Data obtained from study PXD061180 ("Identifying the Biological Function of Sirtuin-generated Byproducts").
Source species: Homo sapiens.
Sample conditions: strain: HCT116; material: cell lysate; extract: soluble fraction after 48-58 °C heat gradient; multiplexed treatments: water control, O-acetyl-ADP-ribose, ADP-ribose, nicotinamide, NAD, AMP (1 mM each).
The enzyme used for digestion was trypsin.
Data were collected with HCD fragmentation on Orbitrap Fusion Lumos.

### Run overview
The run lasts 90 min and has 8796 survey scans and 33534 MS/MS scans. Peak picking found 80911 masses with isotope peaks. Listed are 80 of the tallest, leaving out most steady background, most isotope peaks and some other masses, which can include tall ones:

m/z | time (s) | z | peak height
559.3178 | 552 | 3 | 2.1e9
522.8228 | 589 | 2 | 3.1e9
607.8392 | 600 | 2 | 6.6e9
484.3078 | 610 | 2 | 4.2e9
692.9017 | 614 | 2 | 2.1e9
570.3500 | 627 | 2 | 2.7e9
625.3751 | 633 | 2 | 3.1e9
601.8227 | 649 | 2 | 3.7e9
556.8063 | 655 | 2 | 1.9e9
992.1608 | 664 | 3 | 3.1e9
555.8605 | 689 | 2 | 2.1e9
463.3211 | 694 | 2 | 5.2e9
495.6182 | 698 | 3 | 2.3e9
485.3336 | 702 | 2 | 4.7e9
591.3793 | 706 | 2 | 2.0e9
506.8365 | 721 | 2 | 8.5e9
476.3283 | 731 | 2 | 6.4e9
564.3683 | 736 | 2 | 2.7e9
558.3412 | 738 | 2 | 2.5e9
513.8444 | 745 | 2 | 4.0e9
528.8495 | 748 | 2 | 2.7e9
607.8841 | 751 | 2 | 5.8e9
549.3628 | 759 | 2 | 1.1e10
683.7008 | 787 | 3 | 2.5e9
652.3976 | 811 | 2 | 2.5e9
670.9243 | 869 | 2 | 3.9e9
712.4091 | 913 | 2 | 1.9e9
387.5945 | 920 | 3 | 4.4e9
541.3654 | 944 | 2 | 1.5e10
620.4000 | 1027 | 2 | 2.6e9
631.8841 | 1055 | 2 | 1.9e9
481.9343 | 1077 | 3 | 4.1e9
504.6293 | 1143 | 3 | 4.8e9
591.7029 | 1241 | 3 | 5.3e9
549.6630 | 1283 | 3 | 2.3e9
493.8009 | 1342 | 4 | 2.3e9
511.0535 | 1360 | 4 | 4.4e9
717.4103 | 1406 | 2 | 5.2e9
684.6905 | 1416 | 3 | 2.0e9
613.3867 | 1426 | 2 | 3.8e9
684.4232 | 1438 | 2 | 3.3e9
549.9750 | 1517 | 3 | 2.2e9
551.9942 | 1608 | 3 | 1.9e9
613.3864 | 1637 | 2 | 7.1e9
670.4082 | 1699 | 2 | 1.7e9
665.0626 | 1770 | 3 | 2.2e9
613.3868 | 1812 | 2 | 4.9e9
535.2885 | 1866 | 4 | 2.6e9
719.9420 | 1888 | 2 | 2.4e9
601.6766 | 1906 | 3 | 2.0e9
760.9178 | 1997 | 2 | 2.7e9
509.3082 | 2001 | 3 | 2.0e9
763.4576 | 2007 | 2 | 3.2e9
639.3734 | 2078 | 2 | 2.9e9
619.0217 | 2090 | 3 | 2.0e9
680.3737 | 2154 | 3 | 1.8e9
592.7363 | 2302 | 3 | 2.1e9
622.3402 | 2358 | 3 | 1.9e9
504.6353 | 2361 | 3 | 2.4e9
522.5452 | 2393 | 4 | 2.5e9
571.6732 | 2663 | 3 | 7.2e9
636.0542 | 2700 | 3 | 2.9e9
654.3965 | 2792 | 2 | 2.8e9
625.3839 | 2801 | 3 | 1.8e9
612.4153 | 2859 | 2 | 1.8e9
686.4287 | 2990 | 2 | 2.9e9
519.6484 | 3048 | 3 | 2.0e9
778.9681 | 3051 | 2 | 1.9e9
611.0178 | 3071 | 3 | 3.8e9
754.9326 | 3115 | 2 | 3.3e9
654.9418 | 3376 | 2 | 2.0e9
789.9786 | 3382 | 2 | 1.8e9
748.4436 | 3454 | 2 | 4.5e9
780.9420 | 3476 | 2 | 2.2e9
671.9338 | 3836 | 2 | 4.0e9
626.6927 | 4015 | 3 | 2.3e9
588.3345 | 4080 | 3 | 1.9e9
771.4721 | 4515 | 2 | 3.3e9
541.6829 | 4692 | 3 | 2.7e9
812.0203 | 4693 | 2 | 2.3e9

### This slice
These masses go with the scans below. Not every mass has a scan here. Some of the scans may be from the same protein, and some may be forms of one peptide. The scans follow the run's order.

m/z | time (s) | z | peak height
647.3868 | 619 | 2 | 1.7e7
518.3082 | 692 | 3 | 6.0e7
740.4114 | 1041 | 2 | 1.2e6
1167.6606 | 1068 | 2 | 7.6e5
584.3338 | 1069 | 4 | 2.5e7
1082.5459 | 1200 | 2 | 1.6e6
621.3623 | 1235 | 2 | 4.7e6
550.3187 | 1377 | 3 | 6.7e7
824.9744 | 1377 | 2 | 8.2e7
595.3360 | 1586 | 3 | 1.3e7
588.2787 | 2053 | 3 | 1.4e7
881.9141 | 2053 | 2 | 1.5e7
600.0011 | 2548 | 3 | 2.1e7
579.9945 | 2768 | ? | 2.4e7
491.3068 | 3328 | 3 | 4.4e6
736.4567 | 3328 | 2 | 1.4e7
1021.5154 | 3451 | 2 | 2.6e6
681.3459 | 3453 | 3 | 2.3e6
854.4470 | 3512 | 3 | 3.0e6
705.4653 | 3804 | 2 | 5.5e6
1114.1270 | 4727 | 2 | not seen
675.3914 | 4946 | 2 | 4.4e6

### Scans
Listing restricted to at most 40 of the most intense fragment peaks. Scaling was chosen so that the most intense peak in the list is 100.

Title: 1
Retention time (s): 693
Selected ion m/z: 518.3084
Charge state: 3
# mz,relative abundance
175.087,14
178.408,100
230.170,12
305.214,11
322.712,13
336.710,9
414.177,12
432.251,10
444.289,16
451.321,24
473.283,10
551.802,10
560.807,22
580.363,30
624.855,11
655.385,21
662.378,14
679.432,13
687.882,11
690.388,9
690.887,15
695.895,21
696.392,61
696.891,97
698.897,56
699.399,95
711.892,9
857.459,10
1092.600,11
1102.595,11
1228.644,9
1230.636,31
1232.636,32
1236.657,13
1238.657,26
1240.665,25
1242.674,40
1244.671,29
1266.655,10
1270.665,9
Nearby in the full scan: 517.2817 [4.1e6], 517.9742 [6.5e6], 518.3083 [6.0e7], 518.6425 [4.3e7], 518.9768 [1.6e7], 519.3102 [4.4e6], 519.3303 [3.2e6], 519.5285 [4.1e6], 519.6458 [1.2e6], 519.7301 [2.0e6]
Best hit: [TMTpro]-RPGGW[Oxidation]VEK[TMTpro] [90%]
Assigned peaks: intact tag (305.21), b(4)++ (336.71), y(4)-H2O++ (432.25), y(1) (451.32), b(7)++ (551.80), y(2) (580.36), b(4)-NH3 (655.39), y(3) (679.43), b(5)-NH3 (857.46), y(7) (1092.60), b(7) (1102.60)

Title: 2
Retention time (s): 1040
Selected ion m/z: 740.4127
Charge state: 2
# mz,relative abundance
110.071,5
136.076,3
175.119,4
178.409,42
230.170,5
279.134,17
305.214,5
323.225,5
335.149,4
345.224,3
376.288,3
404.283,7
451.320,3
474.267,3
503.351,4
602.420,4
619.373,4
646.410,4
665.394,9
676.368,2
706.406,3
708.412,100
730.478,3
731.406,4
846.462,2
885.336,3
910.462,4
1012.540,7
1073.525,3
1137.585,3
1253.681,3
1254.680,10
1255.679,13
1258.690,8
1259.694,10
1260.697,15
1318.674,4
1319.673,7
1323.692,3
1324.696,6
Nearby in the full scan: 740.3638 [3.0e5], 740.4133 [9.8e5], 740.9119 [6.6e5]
Best hit: [TMTpro]-VVVQM[Oxidation]EEVAR [90%]
Assigned peaks: y(1) (175.12), intact tag (305.21), y(3) (345.22), a(1) (376.29), b(1) (404.28), y(4) (474.27), b(2) (503.35), b(3) (602.42), p-CH4SO++ (708.41), b(4) (730.48), p-H2O++ (731.41), y(9)-CH4SO (1012.54)

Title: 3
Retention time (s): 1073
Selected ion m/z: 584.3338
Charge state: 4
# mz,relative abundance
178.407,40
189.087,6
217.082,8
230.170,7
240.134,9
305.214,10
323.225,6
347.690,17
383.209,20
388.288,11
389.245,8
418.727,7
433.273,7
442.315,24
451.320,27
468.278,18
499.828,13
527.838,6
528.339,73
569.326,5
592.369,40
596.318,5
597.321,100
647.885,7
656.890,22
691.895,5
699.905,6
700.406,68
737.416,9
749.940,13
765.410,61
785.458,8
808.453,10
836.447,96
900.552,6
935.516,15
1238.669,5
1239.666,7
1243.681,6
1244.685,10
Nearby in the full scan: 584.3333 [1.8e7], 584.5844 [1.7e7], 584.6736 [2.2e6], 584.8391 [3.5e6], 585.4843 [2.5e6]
Best hit: [TMTpro]-YEPAAVSEQGDK[TMTpro]K[TMTpro] [99%]
Assigned peaks: internal SE-CO (189.09), internal SE (217.08), internal PAA (240.13), intact tag (305.21), y(2)++ (442.32), y(1) (451.32), b(1) (468.28), y(3)++ (499.83), y(4)++ (528.34), a(2) (569.33), y(5)++ (592.37), b(2) (597.32), y(6)-H2O++ (647.89), y(6)++ (656.89), y(7)-NH3++ (691.90), y(7)++ (700.41), a(4) (737.42), y(8)++ (749.94), b(4) (765.41), y(9)++ (785.46), a(5) (808.45), b(5) (836.45), b(6) (935.52)

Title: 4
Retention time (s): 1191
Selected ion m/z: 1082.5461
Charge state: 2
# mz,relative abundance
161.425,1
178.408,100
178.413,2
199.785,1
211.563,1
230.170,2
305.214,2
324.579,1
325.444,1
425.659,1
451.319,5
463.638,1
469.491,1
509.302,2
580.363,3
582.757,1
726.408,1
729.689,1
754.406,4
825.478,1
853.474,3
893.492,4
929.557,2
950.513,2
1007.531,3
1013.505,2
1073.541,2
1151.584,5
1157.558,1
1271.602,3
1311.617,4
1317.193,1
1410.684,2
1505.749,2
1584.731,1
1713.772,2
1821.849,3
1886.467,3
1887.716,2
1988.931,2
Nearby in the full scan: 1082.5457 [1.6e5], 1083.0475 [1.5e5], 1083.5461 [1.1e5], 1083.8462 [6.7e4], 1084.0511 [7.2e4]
Best hit: [TMTpro]-GFSGTVC[Carbamidomethyl]GSGGPSEEK[TMTpro] [99%]
Assigned peaks: intact tag (305.21), y(1) (451.32), b(2) (509.30), y(2) (580.36), a(5) (726.41), b(5) (754.41), a(6) (825.48), b(6) (853.47), y(5) (893.49), y(6) (950.51), y(7) (1007.53), b(7) (1013.51), p-H2O++ (1073.54), y(9) (1151.58), b(9) (1157.56), b(11) (1271.60), y(10) (1311.62), y(11) (1410.68), b(14) (1584.73), b(15) (1713.77)

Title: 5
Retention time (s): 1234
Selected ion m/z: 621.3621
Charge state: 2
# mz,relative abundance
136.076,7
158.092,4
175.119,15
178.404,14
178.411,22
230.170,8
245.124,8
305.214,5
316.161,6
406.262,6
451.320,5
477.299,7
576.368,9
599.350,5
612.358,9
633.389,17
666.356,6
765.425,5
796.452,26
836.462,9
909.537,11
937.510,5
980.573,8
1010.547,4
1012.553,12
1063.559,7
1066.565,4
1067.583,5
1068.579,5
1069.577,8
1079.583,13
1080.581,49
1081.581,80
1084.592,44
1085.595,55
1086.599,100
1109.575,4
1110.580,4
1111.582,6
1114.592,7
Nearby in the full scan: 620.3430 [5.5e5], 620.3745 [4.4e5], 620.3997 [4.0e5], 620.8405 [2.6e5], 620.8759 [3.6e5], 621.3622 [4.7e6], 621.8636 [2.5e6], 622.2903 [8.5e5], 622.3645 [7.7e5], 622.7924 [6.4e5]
Best hit: [TMTpro]-TAVGYLASR [99%]
Assigned peaks: immonium Y (136.08), y(1)-NH3 (158.09), y(1) (175.12), y(2)-NH3 (245.12), intact tag (305.21), y(3)-NH3 (316.16), b(1) (406.26), b(2) (477.30), b(3) (576.37), p-H2O++ (612.36), b(4) (633.39), y(6) (666.36), y(7) (765.43), b(5) (796.45), y(8) (836.46), b(6) (909.54), b(7) (980.57)

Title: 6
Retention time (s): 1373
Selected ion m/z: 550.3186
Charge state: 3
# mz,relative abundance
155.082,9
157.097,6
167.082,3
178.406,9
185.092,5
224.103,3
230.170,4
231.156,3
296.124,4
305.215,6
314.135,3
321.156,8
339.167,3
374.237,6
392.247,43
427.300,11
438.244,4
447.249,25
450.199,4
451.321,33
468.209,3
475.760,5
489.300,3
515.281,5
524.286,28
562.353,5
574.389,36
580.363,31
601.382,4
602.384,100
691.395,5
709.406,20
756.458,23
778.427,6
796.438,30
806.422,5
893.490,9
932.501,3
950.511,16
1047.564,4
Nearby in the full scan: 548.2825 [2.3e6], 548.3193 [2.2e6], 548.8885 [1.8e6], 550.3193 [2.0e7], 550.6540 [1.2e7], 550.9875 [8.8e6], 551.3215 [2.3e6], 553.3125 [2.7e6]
Best hit: [TMTpro]-SPLPGPSEEK[TMTpro] [99%]
Assigned peaks: internal PG (155.08), internal PS-CO (157.10), internal PS-H2O (167.08), internal PS (185.09), internal PSE-H2O (296.12), intact tag (305.22), internal PSE (314.14), internal PGPS (339.17), b(1) (392.25), y(5)-H2O++ (438.24), y(5)++ (447.25), y(1) (451.32), internal PGPSE (468.21), y(6)++ (475.76), b(2) (489.30), y(7)-H2O++ (515.28), y(7)++ (524.29), y(2)-H2O (562.35), a(3) (574.39), y(2) (580.36), b(3) (602.38), y(3)-H2O (691.40), y(3) (709.41), b(5) (756.46), y(4)-H2O (778.43), y(4) (796.44), y(5) (893.49), y(6)-H2O (932.50), y(6) (950.51), y(7) (1047.56)

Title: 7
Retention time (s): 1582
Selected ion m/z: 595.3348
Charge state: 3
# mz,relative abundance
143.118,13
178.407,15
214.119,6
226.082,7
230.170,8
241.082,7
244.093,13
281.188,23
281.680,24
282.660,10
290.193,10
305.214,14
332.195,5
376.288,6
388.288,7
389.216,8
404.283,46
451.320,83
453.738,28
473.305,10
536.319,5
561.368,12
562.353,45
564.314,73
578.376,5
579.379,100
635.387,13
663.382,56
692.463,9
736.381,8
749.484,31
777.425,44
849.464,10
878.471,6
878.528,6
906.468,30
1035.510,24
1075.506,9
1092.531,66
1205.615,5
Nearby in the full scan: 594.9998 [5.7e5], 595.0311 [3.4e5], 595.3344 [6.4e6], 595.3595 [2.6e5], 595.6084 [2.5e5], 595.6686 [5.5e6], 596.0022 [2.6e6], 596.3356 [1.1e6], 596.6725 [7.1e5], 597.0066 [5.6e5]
Best hit: [TMTpro]-VC[Carbamidomethyl]VNEEGIQK[TMTpro] [99%]
Assigned peaks: internal VN (214.12), internal NE-H2O (226.08), internal NE (244.09), y(2)-NH3++ (281.68), y(2)++ (290.19), intact tag (305.21), a(1) (376.29), b(1) (404.28), y(1) (451.32), a(2) (536.32), y(2)-H2O (561.37), y(2)-NH3 (562.35), b(2) (564.31), y(2) (579.38), a(3) (635.39), b(3) (663.38), y(3) (692.46), y(4) (749.48), b(4) (777.43), a(5) (878.47), y(5) (878.53), b(5) (906.47), b(6) (1035.51), b(7)-NH3 (1075.51), b(7) (1092.53), b(8) (1205.62)

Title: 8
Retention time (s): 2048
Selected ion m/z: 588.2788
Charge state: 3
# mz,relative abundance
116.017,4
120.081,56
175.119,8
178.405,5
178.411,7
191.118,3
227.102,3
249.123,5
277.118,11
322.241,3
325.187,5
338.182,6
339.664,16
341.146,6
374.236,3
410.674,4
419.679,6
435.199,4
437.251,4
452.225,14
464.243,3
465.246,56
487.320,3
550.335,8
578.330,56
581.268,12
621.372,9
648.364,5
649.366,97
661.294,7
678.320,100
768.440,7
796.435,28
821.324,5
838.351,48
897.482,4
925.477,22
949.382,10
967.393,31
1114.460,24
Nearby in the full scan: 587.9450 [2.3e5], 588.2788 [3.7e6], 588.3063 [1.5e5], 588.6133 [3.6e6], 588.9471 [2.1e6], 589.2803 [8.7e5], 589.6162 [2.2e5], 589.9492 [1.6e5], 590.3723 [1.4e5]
Best hit: [TMTpro]-C[Carbamidomethyl]LAFEC[Carbamidomethyl]PENYR [99%]
Assigned peaks: immonium F (120.08), y(1) (175.12), internal PE (227.10), internal FE-CO (249.12), internal FE (277.12), y(2) (338.18), y(5)++ (339.66), internal PEN (341.15), y(6)-H2O++ (410.67), y(6)++ (419.68), y(3)-NH3 (435.20), a(1) (437.25), y(3) (452.23), b(1) (465.25), a(2) (550.34), b(2) (578.33), y(4) (581.27), a(3) (621.37), b(3) (649.37), y(5)-NH3 (661.29), y(5) (678.32), a(4) (768.44), b(4) (796.44), y(6)-NH3 (821.32), y(6) (838.35), a(5) (897.48), b(5) (925.48), y(7)-H2O (949.38), y(7) (967.39), y(8) (1114.46)

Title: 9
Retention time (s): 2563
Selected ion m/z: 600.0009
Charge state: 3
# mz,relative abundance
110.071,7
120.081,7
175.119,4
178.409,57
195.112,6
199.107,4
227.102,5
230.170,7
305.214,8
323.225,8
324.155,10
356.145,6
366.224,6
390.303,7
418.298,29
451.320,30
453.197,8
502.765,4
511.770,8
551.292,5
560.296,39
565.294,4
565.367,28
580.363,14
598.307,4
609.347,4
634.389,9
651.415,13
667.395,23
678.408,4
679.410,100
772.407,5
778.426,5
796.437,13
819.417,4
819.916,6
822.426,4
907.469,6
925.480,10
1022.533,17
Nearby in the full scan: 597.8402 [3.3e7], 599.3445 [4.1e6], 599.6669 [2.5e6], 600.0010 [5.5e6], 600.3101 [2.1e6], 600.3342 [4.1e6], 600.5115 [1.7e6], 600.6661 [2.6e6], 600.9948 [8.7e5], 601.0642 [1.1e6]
Best hit: [TMTpro]-LFNPPEESEK[TMTpro] [99%]
Assigned peaks: immonium F (120.08), internal PP (195.11), internal PE-CO (199.11), internal PE (227.10), intact tag (305.21), internal PPE (324.16), internal PEE (356.15), a(1) (390.30), b(1) (418.30), y(1) (451.32), internal PPEE (453.20), y(6)-H2O++ (502.77), y(6)++ (511.77), y(7)-H2O++ (551.29), y(7)++ (560.30), b(2) (565.37), y(2) (580.36), a(3) (651.42), y(3) (667.40), b(3) (679.41), y(4)-H2O (778.43), y(4) (796.44), y(5)-H2O (907.47), y(5) (925.48), y(6) (1022.53)

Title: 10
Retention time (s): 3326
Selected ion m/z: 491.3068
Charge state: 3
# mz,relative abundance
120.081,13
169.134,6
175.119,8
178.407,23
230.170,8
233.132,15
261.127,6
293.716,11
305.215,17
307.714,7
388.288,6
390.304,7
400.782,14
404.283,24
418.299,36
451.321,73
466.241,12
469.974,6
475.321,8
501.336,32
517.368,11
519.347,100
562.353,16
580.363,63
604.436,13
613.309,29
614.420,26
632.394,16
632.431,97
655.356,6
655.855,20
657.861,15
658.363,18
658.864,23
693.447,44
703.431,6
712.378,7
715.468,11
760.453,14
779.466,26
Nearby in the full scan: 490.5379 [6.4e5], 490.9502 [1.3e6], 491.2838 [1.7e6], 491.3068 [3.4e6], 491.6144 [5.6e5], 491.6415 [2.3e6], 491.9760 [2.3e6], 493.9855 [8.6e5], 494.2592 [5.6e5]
Best hit: [TMTpro]-LTIM[Oxidation]LEK[TMTpro] [99%]
Assigned peaks: internal IM[Oxidation]-CO (233.13), internal IM[Oxidation] (261.13), intact tag (305.22), a(1) (390.30), b(1) (418.30), y(1) (451.32), p-CH4SO+++ (469.97), b(2)-H2O (501.34), b(2) (519.35), y(2)-H2O (562.35), y(2) (580.36), a(3) (604.44), b(3)-H2O (614.42), b(3) (632.43), y(3) (693.45), b(4)-CH4SO (715.47), b(4) (779.47)

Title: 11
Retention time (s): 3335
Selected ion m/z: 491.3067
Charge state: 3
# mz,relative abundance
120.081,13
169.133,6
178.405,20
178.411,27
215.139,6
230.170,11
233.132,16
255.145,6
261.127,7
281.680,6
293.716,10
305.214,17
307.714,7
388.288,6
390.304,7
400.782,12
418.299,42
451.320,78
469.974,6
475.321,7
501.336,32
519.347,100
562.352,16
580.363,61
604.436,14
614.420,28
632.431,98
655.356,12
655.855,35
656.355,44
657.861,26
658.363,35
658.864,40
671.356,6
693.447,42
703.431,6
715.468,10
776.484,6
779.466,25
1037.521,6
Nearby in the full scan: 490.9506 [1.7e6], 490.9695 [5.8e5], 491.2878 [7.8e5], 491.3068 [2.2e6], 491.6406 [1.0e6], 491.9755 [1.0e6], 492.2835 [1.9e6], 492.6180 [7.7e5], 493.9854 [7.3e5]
The same precursor as scan 10 and at about the same time. Recurring here: that scan's b(1), b(2), b(3), b(4), y(1), y(2) and y(3).
Best hit: [TMTpro]-LTIM[Oxidation]LEK[TMTpro] [99%]
Assigned peaks: internal TI (215.14), internal IM[Oxidation]-CO (233.13), internal IM[Oxidation] (261.13), y(2)-H2O++ (281.68), intact tag (305.21), a(1) (390.30), b(1) (418.30), y(1) (451.32), p-CH4SO+++ (469.97), b(2)-H2O (501.34), b(2) (519.35), y(2)-H2O (562.35), y(2) (580.36), a(3) (604.44), b(3)-H2O (614.42), b(3) (632.43), y(3) (693.45), b(4)-CH4SO (715.47), y(4)-CH4SO (776.48), b(4) (779.47)

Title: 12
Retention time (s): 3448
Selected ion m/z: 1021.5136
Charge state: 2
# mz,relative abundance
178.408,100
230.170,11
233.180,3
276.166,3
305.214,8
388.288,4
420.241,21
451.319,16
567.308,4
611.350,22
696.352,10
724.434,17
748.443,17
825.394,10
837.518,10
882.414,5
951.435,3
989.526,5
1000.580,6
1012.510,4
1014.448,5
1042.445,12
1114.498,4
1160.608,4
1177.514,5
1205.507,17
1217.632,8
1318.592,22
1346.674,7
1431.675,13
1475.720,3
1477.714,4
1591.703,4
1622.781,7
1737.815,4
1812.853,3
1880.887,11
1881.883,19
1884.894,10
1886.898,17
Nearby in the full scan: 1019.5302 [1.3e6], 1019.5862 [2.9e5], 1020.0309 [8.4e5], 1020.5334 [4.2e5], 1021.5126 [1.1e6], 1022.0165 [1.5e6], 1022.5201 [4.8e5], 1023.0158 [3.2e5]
Best hit: [TMTpro]-DFEEGC[Carbamidomethyl]YLLC[Carbamidomethyl]K[TMTpro] [99%]
Assigned peaks: intact tag (305.21), b(1) (420.24), y(1) (451.32), b(2) (567.31), y(2) (611.35), b(3) (696.35), y(3) (724.43), b(4) (825.39), y(4) (837.52), b(5) (882.41), y(5) (1000.58), p-H2O++ (1012.51), a(6) (1014.45), b(6) (1042.45), y(6) (1160.61), a(7) (1177.51), b(7) (1205.51), y(7) (1217.63), b(8) (1318.59), y(8) (1346.67), b(9) (1431.68), y(9) (1475.72), b(10) (1591.70), y(10) (1622.78)

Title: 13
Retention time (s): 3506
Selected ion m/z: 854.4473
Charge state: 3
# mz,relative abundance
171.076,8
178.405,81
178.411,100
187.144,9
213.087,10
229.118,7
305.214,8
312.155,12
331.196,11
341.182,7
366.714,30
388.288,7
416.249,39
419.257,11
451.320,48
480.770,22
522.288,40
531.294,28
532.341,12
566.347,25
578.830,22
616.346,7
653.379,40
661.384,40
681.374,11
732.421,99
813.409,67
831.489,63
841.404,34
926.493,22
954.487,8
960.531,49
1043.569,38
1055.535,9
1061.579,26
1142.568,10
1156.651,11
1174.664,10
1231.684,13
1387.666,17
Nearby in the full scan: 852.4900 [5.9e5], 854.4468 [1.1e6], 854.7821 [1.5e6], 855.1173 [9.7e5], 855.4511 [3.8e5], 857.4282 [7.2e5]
Best hit: unidentified

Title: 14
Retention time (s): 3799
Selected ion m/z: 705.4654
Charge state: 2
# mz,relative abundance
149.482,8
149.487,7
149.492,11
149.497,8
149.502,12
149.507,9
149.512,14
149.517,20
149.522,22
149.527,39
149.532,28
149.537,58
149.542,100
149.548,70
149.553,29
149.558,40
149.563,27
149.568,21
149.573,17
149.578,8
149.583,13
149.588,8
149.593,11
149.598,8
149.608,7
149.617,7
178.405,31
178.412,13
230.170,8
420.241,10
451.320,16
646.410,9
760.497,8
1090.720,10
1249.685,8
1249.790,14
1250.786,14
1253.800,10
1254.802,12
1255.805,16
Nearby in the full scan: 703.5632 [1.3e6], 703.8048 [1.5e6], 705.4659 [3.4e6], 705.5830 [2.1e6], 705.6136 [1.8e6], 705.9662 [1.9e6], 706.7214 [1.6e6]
Best hit: [TMTpro]-DLLLTVK[TMTpro] [70%]; [TMTpro]-DIILTVK[TMTpro] [15%]
Assigned peaks (best match): b(1) (420.24), y(1) (451.32), b(3) (646.41)

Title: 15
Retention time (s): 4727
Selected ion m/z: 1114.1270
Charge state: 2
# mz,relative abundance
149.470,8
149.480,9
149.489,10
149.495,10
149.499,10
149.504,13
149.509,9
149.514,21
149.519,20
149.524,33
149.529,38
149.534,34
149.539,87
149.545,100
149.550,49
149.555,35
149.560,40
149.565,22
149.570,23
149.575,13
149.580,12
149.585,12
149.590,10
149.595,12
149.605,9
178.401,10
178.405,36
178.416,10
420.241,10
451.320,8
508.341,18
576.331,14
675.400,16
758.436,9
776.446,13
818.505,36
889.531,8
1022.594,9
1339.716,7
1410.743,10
Best hit: [TMTpro]-DGVVTIGC[Carbamidomethyl]VGFPNVGK[TMTpro] [99%]
Assigned peaks: b(1) (420.24), y(1) (451.32), y(2) (508.34), b(3) (576.33), b(4) (675.40), b(5)-H2O (758.44), b(5) (776.45), y(5) (818.51), b(6) (889.53), y(7) (1022.59)

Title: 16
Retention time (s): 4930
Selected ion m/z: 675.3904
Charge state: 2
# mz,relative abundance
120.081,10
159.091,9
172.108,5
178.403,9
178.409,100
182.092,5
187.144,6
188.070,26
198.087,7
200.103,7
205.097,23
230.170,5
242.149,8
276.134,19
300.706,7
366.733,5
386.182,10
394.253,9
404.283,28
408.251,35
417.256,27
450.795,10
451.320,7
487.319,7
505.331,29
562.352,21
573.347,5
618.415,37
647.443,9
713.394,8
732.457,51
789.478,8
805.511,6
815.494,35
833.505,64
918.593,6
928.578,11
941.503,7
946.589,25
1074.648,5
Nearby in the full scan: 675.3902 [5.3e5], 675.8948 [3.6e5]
Best hit: [TMTpro]-VTLNTLQAW [99%]
Assigned peaks: immonium W (159.09), internal QA-CO (172.11), internal QA (200.10), y(1) (205.10), internal LQ (242.15), y(2) (276.13), y(3)-H2O (386.18), b(1) (404.28), b(2)-H2O (487.32), b(2) (505.33), b(3) (618.42), b(4) (732.46), a(5) (805.51), b(5)-H2O (815.49), b(5) (833.51), a(6) (918.59), b(6)-H2O (928.58), b(6) (946.59), b(7) (1074.65)

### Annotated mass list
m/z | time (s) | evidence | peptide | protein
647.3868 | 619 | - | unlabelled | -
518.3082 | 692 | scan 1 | [TMTpro]-RPGGW[Oxidation]VEK[TMTpro] | ATP1A1
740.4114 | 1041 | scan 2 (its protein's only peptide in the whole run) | [TMTpro]-VVVQM[Oxidation]EEVAR | MMP15 (rests on one peptide)
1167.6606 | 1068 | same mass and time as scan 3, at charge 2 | [TMTpro]-YEPAAVSEQGDK[TMTpro]K[TMTpro] | ATP1A1
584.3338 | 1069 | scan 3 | [TMTpro]-YEPAAVSEQGDK[TMTpro]K[TMTpro] | ATP1A1
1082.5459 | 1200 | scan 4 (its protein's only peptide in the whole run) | [TMTpro]-GFSGTVC[Carbamidomethyl]GSGGPSEEK[TMTpro] | TBC1D8B (rests on one peptide)
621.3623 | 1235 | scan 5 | [TMTpro]-TAVGYLASR | GNL1
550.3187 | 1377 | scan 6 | [TMTpro]-SPLPGPSEEK[TMTpro] | CHAF1B
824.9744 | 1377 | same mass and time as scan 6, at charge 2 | [TMTpro]-SPLPGPSEEK[TMTpro] | CHAF1B
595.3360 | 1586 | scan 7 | [TMTpro]-VC[Carbamidomethyl]VNEEGIQK[TMTpro] | GNPAT
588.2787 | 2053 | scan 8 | [TMTpro]-C[Carbamidomethyl]LAFEC[Carbamidomethyl]PENYR | FBLN1 (or a close relative)
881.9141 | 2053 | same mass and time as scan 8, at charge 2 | [TMTpro]-C[Carbamidomethyl]LAFEC[Carbamidomethyl]PENYR | FBLN1 (or a close relative)
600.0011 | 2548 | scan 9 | [TMTpro]-LFNPPEESEK[TMTpro] | CMC2
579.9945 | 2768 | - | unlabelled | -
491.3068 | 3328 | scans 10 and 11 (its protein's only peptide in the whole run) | [TMTpro]-LTIM[Oxidation]LEK[TMTpro] | ERI1 (rests on one peptide)
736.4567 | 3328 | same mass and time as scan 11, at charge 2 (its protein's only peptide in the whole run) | [TMTpro]-LTIM[Oxidation]LEK[TMTpro] | ERI1 (rests on one peptide)
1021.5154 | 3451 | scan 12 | [TMTpro]-DFEEGC[Carbamidomethyl]YLLC[Carbamidomethyl]K[TMTpro] | GNPAT
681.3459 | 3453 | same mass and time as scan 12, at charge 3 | [TMTpro]-DFEEGC[Carbamidomethyl]YLLC[Carbamidomethyl]K[TMTpro] | GNPAT
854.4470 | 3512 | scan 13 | unlabelled | -
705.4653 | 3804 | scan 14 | [TMTpro]-DLLLTVK[TMTpro] (I or L uncertain) | FBLN1 (or a close relative)
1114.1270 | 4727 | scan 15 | [TMTpro]-DGVVTIGC[Carbamidomethyl]VGFPNVGK[TMTpro] | GNL1
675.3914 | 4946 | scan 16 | [TMTpro]-VTLNTLQAW | CHAF1B

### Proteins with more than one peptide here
- Scans 1 and 3: 2 peptides of Sodium/potassium-transporting ATPase subunit alpha-1 (ATP1A1, P05023). These scans cover residues 10-22 and 1012-1019 of its 1023 residues.
- Scans 5 and 15: 2 peptides of Guanine nucleotide-binding protein-like 1 (GNL1, P36915). These scans cover residues 358-373 and 442-450 of its 607 residues.
- Scans 6 and 16: 2 peptides of Chromatin assembly factor 1 subunit B (CHAF1B, Q13112). These scans cover residues 458-467 and 484-492 of its 559 residues.
- Scans 7 and 12: 2 peptides of Dihydroxyacetone phosphate acyltransferase (GNPAT, O15228). These scans cover residues 137-146 and 535-545 of its 680 residues.
- Scans 8 and 14: 2 peptides of Isoform C of Fibulin-1 (FBLN1, P23142-4). These scans cover residues 551-561 and 653-659 of its 683 residues. Each could also come from a close relative.